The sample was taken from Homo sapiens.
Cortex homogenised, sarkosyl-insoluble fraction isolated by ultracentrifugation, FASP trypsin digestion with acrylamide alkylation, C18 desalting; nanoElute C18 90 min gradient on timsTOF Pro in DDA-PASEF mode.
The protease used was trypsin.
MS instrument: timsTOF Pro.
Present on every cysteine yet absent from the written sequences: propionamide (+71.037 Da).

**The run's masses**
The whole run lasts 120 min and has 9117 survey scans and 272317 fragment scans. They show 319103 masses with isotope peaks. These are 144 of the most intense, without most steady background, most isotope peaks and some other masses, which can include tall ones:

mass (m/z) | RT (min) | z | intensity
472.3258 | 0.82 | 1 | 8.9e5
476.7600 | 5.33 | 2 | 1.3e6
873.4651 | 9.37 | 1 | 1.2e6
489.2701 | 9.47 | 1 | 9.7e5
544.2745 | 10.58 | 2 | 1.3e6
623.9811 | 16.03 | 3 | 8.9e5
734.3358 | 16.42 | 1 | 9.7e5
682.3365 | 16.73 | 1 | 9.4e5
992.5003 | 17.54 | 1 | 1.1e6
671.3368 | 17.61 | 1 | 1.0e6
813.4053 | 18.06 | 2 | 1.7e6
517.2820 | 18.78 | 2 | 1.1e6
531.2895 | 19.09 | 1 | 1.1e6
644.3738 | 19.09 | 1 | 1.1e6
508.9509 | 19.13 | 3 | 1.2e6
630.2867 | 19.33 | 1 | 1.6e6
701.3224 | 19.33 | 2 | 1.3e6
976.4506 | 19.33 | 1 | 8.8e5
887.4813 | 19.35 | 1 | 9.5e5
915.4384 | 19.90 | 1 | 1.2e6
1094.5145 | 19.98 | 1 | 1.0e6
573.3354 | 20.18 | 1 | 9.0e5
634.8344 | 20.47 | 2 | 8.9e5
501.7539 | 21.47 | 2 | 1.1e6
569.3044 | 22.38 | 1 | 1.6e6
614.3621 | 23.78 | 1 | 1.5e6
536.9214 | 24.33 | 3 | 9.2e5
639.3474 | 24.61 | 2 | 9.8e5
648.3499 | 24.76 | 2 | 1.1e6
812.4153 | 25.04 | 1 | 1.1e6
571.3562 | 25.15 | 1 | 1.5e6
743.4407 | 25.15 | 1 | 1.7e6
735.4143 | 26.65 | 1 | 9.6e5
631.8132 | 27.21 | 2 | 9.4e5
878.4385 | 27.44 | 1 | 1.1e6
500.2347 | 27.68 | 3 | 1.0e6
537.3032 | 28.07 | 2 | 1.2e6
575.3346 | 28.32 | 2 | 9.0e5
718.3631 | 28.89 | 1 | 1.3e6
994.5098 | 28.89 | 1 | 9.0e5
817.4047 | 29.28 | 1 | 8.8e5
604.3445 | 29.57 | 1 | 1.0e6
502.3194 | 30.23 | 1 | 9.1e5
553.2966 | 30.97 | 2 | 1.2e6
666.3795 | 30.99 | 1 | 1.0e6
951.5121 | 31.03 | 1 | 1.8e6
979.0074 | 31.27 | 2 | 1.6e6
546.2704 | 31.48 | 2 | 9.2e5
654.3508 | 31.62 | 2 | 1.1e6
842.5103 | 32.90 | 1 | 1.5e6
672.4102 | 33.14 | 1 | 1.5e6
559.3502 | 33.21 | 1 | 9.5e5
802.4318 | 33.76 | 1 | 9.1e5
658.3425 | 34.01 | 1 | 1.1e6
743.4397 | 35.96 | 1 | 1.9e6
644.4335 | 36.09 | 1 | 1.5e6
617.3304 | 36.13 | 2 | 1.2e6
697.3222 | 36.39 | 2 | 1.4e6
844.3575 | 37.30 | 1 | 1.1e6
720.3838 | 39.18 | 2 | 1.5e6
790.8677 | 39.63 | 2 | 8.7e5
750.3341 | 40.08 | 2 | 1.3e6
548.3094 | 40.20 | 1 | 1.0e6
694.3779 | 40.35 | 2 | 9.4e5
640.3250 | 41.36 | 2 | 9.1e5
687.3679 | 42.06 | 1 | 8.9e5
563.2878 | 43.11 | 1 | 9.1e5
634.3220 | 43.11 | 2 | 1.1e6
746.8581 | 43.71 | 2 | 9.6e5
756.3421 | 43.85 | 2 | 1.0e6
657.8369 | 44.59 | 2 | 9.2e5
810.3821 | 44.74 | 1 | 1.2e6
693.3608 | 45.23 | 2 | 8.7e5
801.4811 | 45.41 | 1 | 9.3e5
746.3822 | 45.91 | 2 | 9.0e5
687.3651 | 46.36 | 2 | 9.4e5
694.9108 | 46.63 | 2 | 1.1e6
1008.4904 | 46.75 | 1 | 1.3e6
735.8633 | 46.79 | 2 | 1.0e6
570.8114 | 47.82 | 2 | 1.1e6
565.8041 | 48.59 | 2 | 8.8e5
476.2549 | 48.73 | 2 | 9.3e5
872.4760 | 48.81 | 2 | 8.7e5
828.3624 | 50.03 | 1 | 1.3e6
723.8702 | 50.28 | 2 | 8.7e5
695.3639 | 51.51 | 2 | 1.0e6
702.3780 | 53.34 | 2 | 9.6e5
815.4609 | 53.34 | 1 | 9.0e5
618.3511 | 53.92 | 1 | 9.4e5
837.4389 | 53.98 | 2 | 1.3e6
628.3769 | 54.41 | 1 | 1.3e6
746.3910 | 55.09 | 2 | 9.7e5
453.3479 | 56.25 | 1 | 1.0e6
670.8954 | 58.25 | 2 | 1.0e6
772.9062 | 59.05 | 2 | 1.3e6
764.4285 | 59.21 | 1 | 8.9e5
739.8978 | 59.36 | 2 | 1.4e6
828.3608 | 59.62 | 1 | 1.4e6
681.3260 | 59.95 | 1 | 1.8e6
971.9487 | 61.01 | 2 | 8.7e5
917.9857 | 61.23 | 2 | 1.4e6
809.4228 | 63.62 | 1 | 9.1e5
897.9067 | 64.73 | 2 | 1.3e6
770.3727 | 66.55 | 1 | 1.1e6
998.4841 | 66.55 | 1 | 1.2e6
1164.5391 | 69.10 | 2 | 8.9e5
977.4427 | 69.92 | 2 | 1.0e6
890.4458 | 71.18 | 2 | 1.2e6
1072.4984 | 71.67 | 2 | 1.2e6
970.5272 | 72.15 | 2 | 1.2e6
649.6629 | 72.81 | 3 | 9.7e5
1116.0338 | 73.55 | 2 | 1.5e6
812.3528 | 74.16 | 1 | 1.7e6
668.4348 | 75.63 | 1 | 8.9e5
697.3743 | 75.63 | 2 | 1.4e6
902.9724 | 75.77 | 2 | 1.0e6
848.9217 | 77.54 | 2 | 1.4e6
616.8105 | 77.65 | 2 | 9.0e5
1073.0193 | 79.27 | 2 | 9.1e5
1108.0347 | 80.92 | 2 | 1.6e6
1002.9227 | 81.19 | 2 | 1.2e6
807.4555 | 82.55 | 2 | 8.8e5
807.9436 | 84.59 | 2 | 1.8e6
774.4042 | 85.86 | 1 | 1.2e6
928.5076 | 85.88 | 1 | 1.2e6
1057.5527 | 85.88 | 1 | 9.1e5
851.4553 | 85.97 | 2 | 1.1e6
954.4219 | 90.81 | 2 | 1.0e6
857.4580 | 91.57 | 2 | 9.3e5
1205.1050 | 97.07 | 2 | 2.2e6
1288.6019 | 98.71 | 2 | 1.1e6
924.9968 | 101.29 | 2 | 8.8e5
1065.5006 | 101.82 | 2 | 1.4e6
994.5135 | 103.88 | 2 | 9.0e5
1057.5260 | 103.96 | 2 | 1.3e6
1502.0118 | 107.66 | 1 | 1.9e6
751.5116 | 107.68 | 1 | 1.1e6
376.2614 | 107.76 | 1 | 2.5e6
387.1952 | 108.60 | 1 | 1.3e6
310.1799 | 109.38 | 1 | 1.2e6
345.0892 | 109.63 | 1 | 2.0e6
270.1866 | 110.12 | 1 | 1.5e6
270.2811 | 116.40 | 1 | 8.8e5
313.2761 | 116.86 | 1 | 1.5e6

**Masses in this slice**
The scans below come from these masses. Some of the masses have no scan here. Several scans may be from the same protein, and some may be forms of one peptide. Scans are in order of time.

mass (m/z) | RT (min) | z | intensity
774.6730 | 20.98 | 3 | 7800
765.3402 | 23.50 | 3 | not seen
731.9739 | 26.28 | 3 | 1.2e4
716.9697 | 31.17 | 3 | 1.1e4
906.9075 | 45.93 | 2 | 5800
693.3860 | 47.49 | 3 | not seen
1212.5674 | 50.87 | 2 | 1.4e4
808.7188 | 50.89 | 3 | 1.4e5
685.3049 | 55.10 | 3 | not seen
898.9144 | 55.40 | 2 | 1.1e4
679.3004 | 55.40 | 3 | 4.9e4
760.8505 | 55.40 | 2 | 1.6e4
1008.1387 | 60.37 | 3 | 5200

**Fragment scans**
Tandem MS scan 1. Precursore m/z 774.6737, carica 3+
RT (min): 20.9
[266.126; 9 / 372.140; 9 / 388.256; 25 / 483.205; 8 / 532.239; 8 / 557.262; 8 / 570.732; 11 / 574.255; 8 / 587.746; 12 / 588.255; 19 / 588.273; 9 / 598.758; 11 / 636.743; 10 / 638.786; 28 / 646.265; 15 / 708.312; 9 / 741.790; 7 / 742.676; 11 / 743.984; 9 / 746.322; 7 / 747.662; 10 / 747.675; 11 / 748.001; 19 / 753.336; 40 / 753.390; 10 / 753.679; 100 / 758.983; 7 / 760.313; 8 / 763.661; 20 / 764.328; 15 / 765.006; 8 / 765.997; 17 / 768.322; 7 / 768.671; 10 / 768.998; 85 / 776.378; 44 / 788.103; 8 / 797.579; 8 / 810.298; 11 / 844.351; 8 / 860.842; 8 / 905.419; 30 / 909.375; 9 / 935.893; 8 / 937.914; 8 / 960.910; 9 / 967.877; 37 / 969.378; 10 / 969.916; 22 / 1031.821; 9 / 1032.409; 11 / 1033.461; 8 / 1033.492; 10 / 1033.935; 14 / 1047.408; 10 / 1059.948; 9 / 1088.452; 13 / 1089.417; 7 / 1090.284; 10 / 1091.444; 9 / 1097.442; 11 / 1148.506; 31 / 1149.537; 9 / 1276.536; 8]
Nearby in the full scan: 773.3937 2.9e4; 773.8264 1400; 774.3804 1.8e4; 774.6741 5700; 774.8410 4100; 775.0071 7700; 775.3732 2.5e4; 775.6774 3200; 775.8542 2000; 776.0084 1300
Top hit: no confident match

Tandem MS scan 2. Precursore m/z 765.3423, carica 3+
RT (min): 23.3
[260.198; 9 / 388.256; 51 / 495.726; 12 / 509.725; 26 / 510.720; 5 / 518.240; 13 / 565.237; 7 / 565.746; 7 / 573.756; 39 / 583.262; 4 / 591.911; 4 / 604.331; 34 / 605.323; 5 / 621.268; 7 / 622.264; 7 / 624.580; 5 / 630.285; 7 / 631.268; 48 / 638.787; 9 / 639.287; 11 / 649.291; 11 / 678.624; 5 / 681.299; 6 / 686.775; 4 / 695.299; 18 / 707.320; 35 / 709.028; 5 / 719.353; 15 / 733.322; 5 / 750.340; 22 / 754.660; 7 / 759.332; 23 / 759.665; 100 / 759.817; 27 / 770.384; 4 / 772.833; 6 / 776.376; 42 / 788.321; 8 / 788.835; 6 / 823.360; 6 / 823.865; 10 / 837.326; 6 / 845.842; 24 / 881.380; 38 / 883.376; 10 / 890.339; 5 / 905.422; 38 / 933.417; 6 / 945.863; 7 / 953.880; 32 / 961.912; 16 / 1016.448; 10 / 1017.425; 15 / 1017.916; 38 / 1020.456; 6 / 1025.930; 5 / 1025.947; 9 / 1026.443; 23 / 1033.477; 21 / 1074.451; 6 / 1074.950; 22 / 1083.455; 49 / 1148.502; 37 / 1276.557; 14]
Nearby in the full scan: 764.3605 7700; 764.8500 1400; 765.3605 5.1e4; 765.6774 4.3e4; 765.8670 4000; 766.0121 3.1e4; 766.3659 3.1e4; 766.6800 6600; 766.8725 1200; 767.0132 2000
Top hit: KDQGGYTMHQDQEGDTDAGLK [99%]
Fragment ions:
260.198	y2 +LK
388.256	y4 +AG
604.331	y6 +TD
719.353	y7 +D
776.376	y8 +G
905.422	y9 +E
1033.477	y10 +Q
1148.502	y11 +D
1276.557	y12 +Q
638.787	y12^2+
707.320	y13^2+ +H
772.833	y14^2+ +M
823.360	y15^2+ +T
933.417	y17^2+ +GY
961.912	y18^2+ +G
1025.947	y19^2+ +Q
1083.455	y20^2+ +D
649.291	b6
750.340	b7 +T
881.380	b8 +M
509.725	b9^2+ +H
573.756	b10^2+ +Q
631.268	b11^2+ +D
695.299	b12^2+ +Q
759.817	b13^2+ +E
788.321	b14^2+ +G
845.842	b15^2+ +D
953.880	b17^2+ +TD
1017.916	b19^2+ +AG
1074.451	b20^2+ +L
1016.448	y10-NH3
565.746	y11-H2O^2+
630.285	y12-NH3^2+
1017.425	y19-NH3^2+
1074.950	y20-NH3^2+
733.322	b7-NH3
565.237	b10-NH3^2+
622.264	b11-H2O^2+
686.775	b12-NH3^2+
837.326	b15-NH3^2+
759.332	p-H2O^3+
759.665	p-NH3^3+
639.287	y12^2+ isotope
823.865	y15^2+ isotope

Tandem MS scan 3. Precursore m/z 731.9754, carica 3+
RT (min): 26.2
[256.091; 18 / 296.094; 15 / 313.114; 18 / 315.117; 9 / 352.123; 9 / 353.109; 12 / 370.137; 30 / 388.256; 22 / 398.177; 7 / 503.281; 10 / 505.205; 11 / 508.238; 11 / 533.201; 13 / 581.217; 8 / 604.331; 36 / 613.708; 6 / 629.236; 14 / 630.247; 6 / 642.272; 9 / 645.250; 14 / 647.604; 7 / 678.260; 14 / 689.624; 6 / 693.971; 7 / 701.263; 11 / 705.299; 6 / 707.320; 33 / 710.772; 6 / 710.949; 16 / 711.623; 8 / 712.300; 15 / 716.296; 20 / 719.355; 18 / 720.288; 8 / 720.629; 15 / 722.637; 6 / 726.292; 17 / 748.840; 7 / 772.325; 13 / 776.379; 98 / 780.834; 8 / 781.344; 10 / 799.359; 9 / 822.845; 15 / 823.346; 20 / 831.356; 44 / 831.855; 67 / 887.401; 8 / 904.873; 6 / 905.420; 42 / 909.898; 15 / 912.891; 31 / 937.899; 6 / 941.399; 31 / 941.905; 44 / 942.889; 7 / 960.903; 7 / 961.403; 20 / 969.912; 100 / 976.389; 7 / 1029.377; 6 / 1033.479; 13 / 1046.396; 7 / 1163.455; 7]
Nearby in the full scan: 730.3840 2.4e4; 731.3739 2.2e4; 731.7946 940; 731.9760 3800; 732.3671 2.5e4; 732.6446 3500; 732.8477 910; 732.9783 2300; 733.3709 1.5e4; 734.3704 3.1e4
Against scan 2, this peptide measures about 100.10 Da lighter. Shared peaks include scan 2's y4, y6, y7, y8, y9, y10 and y13^2+. Shifted by that mass, divided by the ion's charge: that scan's b11^2+ to 581.217 (b10^2+ here), b12^2+ to 645.250 (b11^2+ here).
Top hit: (fo)-DQGGYTMHQDQEGDTDAGLK [70%]
Fragment ions:
388.256	y4
503.281	y5 +D
604.331	y6 +T
719.355	y7 +D
776.379	y8 +G
905.420	y9 +E
1033.479	y10 +Q
707.320	y13^2+ +HQD
1046.396	b9
581.217	b10^2+ +D
645.250	b11^2+ +Q
887.401	y9-H2O
508.238	y10-H2O^2+
1029.377	b9-NH3
701.263	b12-NH3^2+
726.292	p-NH3^3+

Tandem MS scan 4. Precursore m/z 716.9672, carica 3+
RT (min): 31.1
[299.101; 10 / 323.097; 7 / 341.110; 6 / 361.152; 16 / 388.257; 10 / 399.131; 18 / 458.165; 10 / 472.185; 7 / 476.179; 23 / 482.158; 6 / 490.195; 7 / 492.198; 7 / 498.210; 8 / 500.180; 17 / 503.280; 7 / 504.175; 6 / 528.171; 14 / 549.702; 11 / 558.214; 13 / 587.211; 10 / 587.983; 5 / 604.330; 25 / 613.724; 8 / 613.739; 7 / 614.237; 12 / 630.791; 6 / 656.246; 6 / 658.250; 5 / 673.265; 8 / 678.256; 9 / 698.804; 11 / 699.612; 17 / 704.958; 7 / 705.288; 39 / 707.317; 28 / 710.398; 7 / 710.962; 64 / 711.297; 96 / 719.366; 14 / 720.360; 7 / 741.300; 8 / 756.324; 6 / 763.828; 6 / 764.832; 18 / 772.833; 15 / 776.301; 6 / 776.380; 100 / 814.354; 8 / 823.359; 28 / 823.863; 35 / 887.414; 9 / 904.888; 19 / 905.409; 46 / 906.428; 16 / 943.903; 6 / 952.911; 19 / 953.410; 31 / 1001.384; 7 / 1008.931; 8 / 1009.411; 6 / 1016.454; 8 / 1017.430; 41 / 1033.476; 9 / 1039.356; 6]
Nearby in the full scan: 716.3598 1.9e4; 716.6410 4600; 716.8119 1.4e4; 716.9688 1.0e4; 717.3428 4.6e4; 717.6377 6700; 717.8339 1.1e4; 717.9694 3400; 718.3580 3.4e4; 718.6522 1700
Against scan 2, this peptide measures about 145.13 Da lighter. Shared peaks include that scan's y6, y7, y8, y9, y10, y13^2+, y14^2+ and y15^2+. Shifted by that mass: that scan's b6 to 504.175 (b5 here).
Top hit: DQ(-nh3)GGYTMHQDQEGDTDAGLK [60%]
Fragment ions:
388.257	y4
503.280	y5 +D
604.330	y6 +T
719.366	y7 +D
776.380	y8 +G
905.409	y9 +E
1033.476	y10 +Q
707.317	y13^2+ +HQD
772.833	y14^2+ +M
823.359	y15^2+ +T
904.888	y16^2+ +Y
1017.430	y19^2+ +Q(-nh3)GG
341.110	b4
504.175	b5 +Y
1001.384	b9
887.414	y9-H2O
1016.454	y10-NH3
698.804	y13-NH3^2+
763.828	y14-H2O^2+
814.354	y15-H2O^2+
952.911	y18-H2O^2+
953.410	y18-NH3^2+
1008.931	y19-NH3^2+
323.097	b4-H2O
587.211	b6-H2O
549.702	b10-H2O^2+
613.724	b11-H2O^2+
678.256	b12-H2O^2+
476.179	a5
710.962	p-H2O^3+
711.297	p-NH3^3+
498.210	int(TMHQ)
823.863	y15^2+ isotope

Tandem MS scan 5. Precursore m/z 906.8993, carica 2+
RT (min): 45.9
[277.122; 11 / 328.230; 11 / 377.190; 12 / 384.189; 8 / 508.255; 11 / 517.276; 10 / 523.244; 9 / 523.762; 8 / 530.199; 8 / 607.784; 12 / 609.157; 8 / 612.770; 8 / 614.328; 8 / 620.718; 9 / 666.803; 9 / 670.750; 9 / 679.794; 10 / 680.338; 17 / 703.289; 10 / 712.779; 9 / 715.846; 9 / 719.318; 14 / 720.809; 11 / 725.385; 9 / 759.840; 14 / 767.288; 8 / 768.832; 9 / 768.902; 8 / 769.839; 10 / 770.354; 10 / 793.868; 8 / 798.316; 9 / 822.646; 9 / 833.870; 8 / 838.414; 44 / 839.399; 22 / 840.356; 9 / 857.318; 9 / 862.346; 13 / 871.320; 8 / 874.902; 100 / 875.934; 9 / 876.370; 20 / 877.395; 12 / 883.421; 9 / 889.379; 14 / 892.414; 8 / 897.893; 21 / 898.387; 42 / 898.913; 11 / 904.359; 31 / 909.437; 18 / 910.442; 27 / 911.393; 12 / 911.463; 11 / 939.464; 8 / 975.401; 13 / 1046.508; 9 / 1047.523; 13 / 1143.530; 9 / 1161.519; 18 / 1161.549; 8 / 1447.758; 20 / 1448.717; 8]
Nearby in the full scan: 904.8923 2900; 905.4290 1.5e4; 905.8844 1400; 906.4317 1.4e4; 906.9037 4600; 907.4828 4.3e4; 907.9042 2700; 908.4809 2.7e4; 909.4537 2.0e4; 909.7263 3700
Top hit: FEVM(ox)EDHAGTYGLGDR [99%]
Fragment ions:
517.276	y5
680.338	y6 +Y
838.414	y8 +GT
909.437	y9 +A
1046.508	y10 +H
523.762	y10^2+
1161.519	y11 +D
719.318	y13^2+ +M(ox)E
768.832	y14^2+ +V
277.122	b2 +FE
767.288	b6
904.359	b7 +H
975.401	b8 +A
892.414	y9-NH3
1143.530	y11-H2O
759.840	y14-H2O^2+
840.356	b7-CH4SO
911.393	b8-CH4SO
874.902	p-CH4SO^2+
897.893	p-H2O^2+
898.387	p-NH3^2+

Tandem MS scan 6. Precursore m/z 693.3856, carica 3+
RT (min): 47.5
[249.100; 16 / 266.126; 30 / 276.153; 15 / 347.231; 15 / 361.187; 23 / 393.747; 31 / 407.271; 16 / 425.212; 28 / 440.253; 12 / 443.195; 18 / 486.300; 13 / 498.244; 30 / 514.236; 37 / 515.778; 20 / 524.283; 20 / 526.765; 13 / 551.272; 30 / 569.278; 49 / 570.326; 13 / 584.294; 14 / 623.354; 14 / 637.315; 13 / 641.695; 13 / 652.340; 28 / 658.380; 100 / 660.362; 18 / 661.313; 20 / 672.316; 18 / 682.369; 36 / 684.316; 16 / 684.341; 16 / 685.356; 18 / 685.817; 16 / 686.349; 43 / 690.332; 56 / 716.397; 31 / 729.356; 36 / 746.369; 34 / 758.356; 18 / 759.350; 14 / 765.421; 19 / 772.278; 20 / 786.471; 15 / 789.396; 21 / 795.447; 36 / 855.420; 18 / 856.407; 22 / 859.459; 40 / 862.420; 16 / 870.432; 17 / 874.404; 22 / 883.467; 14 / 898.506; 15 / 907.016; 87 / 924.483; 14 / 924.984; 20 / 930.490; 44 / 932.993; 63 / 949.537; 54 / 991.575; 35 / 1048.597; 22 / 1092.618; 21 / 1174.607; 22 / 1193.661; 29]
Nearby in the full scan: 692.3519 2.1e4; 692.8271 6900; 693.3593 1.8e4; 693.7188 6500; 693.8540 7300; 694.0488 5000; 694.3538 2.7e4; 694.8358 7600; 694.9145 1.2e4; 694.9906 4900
Top hit: HQPGGGK(fo)VQIVYKPVDLSK [40%]
Fragment ions:
347.231	y3 +LSK
658.380	y6 +PVD
786.471	y7 +K
393.747	y7^2+
949.537	y8 +Y
1048.597	y9 +V
907.016	y17^2+
266.126	b2 +HQ
690.332	b7
789.396	b8 +V
515.778	b10^2+ +QI
898.506	y17-NH3^2+
249.100	b2-NH3
672.316	b7-H2O
425.212	int(PGGGK(fo))
440.253	int(KPVD)
524.283	int(PGGGK(fo)V)

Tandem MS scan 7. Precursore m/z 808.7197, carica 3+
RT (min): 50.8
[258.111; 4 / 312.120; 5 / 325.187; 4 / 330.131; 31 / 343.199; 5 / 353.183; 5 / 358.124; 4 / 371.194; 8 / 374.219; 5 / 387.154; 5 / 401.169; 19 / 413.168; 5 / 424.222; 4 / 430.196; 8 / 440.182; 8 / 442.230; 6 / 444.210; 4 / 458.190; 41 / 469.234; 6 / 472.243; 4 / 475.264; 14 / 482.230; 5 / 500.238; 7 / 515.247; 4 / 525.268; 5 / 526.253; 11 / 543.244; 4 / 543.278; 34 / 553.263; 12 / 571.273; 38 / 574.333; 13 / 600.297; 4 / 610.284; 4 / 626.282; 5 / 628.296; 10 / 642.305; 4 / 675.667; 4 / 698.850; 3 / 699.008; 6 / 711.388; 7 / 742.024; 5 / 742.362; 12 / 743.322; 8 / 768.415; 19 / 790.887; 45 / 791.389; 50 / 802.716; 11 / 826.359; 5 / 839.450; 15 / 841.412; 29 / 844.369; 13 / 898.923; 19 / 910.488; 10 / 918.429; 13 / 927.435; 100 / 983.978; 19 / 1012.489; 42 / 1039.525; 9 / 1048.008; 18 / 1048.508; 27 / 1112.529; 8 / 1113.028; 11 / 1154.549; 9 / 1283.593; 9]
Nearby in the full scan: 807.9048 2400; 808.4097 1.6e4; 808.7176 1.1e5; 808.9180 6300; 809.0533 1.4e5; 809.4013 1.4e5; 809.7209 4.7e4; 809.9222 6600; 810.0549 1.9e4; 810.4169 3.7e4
Top hit: AEEAGIGDTPSLEDEAAGHVTQAR [99%]
Fragment ions:
374.219	y3 +QAR
475.264	y4 +T
574.333	y5 +V
711.388	y6 +H
768.415	y7 +G
839.450	y8 +A
910.488	y9 +A
1039.525	y10 +E
1154.549	y11 +D
1283.593	y12 +E
642.305	y12^2+
698.850	y13^2+ +L
742.362	y14^2+ +S
790.887	y15^2+ +P
841.412	y16^2+ +T
898.923	y17^2+ +D
927.435	y18^2+ +G
983.978	y19^2+ +I
1012.489	y20^2+ +G
1048.008	y21^2+ +A
699.008	y21^3+
1112.529	y22^2+ +E
742.024	y22^3+
330.131	b3 +AEE
401.169	b4 +A
458.190	b5 +G
571.273	b6 +I
628.296	b7 +G
743.322	b8 +D
844.369	b9 +T
918.429	y18-H2O^2+
312.120	b3-H2O
440.182	b5-H2O
553.263	b6-H2O
610.284	b7-H2O
826.359	b9-H2O
430.196	a5
543.278	a6
600.297	a7
802.716	p-H2O^3+
258.111	int(EAG)
371.194	int(EAGI)
387.154	int(EEAG)
791.389	y15^2+ isotope
1048.508	y21^2+ isotope
1113.028	y22^2+ isotope

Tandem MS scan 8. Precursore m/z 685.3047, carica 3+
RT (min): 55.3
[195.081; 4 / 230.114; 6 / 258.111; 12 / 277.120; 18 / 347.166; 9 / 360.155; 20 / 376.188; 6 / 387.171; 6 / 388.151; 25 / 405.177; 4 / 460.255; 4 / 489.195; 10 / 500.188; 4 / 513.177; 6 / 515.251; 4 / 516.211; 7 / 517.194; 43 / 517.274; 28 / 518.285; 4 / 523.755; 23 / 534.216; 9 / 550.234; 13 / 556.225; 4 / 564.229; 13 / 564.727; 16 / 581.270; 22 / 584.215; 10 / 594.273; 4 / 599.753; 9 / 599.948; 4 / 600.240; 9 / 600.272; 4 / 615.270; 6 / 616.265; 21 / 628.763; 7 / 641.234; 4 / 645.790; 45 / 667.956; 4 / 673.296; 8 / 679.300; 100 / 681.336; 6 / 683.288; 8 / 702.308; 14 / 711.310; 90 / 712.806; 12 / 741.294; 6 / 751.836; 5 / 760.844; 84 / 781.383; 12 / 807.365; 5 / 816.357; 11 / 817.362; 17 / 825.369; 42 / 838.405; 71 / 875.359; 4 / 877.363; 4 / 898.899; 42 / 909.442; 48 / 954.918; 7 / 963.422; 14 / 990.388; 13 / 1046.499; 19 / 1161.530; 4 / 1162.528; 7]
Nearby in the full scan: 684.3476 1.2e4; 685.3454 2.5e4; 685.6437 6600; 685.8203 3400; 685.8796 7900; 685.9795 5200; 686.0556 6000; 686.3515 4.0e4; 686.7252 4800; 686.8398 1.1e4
Relative to scan 5, this peptide measures about 241.11 Da heavier. The peaks in common include that scan's y5, y8, y9, y10, y10^2+ and y11.
Top hit: QEFEVMEDHAGTYGLGDR [99%]
Fragment ions:
347.166	y3 +GDR
460.255	y4 +L
517.274	y5 +G
781.383	y7 +TY
838.405	y8 +G
909.442	y9 +A
1046.499	y10 +H
523.755	y10^2+
1161.530	y11 +D
581.270	y11^2+
645.790	y12^2+ +E
711.310	y13^2+ +M
760.844	y14^2+ +V
825.369	y15^2+ +E
898.899	y16^2+ +F
963.422	y17^2+ +E
258.111	b2 +QE
405.177	b3 +F
534.216	b4 +E
702.308	y13-H2O^2+
751.836	y14-H2O^2+
816.357	y15-H2O^2+
954.918	y17-NH3^2+
387.171	b3-H2O
388.151	b3-NH3
516.211	b4-H2O
517.194	b4-NH3
616.265	b5-NH3
875.359	b7-H2O
990.388	b8-H2O
564.229	b9-H2O^2+
599.753	b10-H2O^2+
600.240	b10-NH3^2+
230.114	a2
679.300	p-H2O^3+
277.120	int(EF)
376.188	int(FEV)
513.177	int(MEDH)
564.727	b9-H2O^2+ isotope

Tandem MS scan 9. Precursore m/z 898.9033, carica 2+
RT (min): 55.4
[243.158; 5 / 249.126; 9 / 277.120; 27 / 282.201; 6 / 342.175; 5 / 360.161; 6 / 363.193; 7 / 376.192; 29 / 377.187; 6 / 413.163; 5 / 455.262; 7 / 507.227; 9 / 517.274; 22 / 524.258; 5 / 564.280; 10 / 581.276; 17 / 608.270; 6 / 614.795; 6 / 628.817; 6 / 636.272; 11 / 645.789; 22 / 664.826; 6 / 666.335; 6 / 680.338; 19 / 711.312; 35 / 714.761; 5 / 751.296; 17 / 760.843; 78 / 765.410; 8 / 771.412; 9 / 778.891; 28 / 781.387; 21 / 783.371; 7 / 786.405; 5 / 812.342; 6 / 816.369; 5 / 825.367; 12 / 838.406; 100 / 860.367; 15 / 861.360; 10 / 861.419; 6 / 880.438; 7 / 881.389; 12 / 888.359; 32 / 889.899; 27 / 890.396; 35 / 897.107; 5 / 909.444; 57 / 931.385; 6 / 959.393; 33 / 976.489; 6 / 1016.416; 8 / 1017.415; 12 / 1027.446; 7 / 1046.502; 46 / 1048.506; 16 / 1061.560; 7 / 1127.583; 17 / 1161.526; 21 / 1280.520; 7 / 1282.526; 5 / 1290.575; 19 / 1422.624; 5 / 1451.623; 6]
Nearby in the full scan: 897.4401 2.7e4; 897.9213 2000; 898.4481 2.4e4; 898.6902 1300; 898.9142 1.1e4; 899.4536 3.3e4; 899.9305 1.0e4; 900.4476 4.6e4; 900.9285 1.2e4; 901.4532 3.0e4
Compared with scan 5, this peptide measures about 15.99 Da lighter. Recurring here: scan 5's b2, y5, y6, y8, y9, y10 and y11. Shifted by that mass, divided by the ion's charge: that scan's b6 to 751.296, b7 to 888.359, b8 to 959.393, y13^2+ to 711.312, y14^2+ to 760.843.
Top hit: FEVMEDHAGTYGLGDR [99%]
Fragment ions:
517.274	y5
680.338	y6 +Y
781.387	y7 +T
838.406	y8 +G
909.444	y9 +A
1046.502	y10 +H
1161.526	y11 +D
581.276	y11^2+
1290.575	y12 +E
645.789	y12^2+
711.312	y13^2+ +M
760.843	y14^2+ +V
825.367	y15^2+ +E
277.120	b2 +FE
376.192	b3 +V
507.227	b4 +M
636.272	b5 +E
751.296	b6 +D
888.359	b7 +H
959.393	b8 +A
1016.416	b9 +G
1280.520	b11 +TY
816.369	y15-H2O^2+
249.126	a2
860.367	a7
889.899	p-H2O^2+
890.396	p-NH3^2+
360.161	int(EVM)

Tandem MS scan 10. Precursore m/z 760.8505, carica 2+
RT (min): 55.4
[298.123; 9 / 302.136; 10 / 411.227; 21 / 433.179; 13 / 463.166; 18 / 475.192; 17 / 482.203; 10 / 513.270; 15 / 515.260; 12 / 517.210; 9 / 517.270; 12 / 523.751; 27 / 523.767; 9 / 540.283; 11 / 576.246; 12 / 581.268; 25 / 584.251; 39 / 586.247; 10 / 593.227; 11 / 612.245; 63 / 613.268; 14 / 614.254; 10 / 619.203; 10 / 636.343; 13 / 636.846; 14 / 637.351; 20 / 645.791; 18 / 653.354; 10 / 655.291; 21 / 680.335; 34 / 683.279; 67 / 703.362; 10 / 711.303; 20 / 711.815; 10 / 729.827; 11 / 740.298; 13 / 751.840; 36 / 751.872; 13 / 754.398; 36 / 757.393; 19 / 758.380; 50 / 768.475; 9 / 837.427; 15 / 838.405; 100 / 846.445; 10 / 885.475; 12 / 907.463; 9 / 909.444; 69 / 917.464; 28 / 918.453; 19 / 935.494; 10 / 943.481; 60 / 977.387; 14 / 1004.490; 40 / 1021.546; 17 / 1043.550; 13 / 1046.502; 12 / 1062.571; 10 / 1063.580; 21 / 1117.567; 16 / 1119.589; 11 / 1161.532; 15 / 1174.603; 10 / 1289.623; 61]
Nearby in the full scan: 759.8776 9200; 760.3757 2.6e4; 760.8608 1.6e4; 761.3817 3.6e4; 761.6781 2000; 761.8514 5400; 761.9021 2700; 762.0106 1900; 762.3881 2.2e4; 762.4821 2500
Against scan 9, this peptide measures about 276.11 Da lighter. Shared peaks include scan 9's y6, y8, y9, y10, y11, y11^2+, y12^2+ and y13^2+. Shifted by that mass: that scan's b6 to 475.192 (b4 here), b7 to 612.245 (b5 here), b8 to 683.279 (b6 here), b9 to 740.298 (b7 here).
Top hit: VMEDHAGTYGLGDR [99%]
Fragment ions:
517.270	y5
680.335	y6 +Y
838.405	y8 +GT
909.444	y9 +A
1046.502	y10 +H
523.751	y10^2+
1161.532	y11 +D
581.268	y11^2+
645.791	y12^2+ +E
711.303	y13^2+ +M
475.192	b4
612.245	b5 +H
683.279	b6 +A
740.298	b7 +G
584.251	a5
655.291	a6
751.840	p-H2O^2+

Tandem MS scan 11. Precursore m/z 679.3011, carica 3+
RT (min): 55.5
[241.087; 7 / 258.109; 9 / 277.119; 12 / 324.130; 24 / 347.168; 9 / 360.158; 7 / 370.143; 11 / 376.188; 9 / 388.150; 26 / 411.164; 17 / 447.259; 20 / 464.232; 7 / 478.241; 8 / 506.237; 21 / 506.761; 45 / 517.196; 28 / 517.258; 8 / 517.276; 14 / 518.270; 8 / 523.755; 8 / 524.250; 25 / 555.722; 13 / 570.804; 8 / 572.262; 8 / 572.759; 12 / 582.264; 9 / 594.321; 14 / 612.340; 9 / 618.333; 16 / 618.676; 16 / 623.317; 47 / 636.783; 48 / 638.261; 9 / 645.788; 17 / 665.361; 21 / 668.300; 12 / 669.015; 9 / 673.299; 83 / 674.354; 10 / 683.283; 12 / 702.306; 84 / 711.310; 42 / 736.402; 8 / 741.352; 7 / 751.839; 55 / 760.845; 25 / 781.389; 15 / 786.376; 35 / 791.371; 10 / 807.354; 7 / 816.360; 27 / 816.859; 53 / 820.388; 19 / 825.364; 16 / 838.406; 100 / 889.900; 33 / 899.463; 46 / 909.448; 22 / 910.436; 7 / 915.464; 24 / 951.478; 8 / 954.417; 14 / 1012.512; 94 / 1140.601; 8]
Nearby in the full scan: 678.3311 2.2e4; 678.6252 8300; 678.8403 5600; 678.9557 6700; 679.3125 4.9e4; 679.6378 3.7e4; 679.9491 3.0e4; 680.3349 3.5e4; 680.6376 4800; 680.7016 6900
Top hit: none found

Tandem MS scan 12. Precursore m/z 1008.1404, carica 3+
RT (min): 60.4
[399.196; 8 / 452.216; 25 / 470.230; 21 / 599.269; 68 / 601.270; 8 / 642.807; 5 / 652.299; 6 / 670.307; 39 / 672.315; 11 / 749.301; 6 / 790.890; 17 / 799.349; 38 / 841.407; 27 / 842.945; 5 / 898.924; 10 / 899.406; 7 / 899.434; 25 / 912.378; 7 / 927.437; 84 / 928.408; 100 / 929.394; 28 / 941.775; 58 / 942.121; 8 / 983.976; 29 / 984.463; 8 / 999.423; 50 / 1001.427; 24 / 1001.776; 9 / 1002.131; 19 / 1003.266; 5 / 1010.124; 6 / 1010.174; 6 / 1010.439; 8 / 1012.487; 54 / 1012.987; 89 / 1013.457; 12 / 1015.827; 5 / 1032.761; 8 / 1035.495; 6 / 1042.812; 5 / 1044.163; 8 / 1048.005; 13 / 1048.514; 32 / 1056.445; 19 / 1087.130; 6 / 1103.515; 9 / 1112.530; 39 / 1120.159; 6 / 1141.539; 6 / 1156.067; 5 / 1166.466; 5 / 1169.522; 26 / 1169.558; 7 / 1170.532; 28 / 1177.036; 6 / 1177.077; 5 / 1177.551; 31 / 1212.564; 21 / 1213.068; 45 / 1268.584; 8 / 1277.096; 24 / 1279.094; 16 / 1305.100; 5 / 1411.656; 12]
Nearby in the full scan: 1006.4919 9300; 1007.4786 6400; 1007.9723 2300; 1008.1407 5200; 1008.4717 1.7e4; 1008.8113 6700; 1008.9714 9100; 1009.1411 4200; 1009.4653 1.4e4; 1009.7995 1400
Compared with scan 7, this peptide measures about 598.26 Da heavier. Shared peaks include scan 7's y15^2+, y16^2+, y17^2+, y18^2+, y19^2+, y20^2+, y21^2+ and y22^2+. Shifted by that mass: scan 7's b3 to 928.408 (b9 here), b6 to 1169.558 (b12 here).
Top hit: IPEGTTAEEAGIGDTPSLEDEAAGHVTQAR [90%]
Fragment ions:
790.890	y15^2+
841.407	y16^2+ +T
898.924	y17^2+ +D
927.437	y18^2+ +G
983.976	y19^2+ +I
1012.487	y20^2+ +G
1048.005	y21^2+ +A
1112.530	y22^2+ +E
1177.036	y23^2+ +E
1212.564	y24^2+ +A
928.408	b9
1169.558	b12 +AGI
1103.515	y22-H2O^2+
1305.100	y26-NH3^2+
1002.131	p-H2O^3+
1012.987	y20^2+ isotope
1048.514	y21^2+ isotope
1213.068	y24^2+ isotope

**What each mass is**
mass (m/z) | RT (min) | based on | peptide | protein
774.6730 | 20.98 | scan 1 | unknown | -
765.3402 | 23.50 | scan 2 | KDQGGYTMHQDQEGDTDAGLK | MAPT
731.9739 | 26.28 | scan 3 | (fo)-DQGGYTMHQDQEGDTDAGLK (uncertain) | MAPT, if the peptide is right
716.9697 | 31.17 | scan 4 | DQ(-nh3)GGYTMHQDQEGDTDAGLK (uncertain) | MAPT, if the peptide is right
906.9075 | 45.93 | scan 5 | FEVM(ox)EDHAGTYGLGDR | MAPT
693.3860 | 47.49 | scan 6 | HQPGGGK(fo)VQIVYKPVDLSK (only a guess) | a variant or close relative of MAPT, if the peptide is right
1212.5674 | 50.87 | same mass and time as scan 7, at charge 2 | AEEAGIGDTPSLEDEAAGHVTQAR | a variant or close relative of MAPT
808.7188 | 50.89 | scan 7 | AEEAGIGDTPSLEDEAAGHVTQAR | a variant or close relative of MAPT
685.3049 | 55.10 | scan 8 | QEFEVMEDHAGTYGLGDR | MAPT
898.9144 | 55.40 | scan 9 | FEVMEDHAGTYGLGDR | MAPT
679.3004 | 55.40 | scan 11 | unknown | -
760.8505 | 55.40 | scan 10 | VMEDHAGTYGLGDR | MAPT
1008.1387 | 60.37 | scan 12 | IPEGTTAEEAGIGDTPSLEDEAAGHVTQAR | a variant or close relative of MAPT

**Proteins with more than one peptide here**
- Scans 2, 5, 7, 8, 9, 10 and 12: 6 peptides of Microtubule-associated protein tau (MAPT, P10636) or of its close relatives. Scans 3, 4 and 6 may belong here too.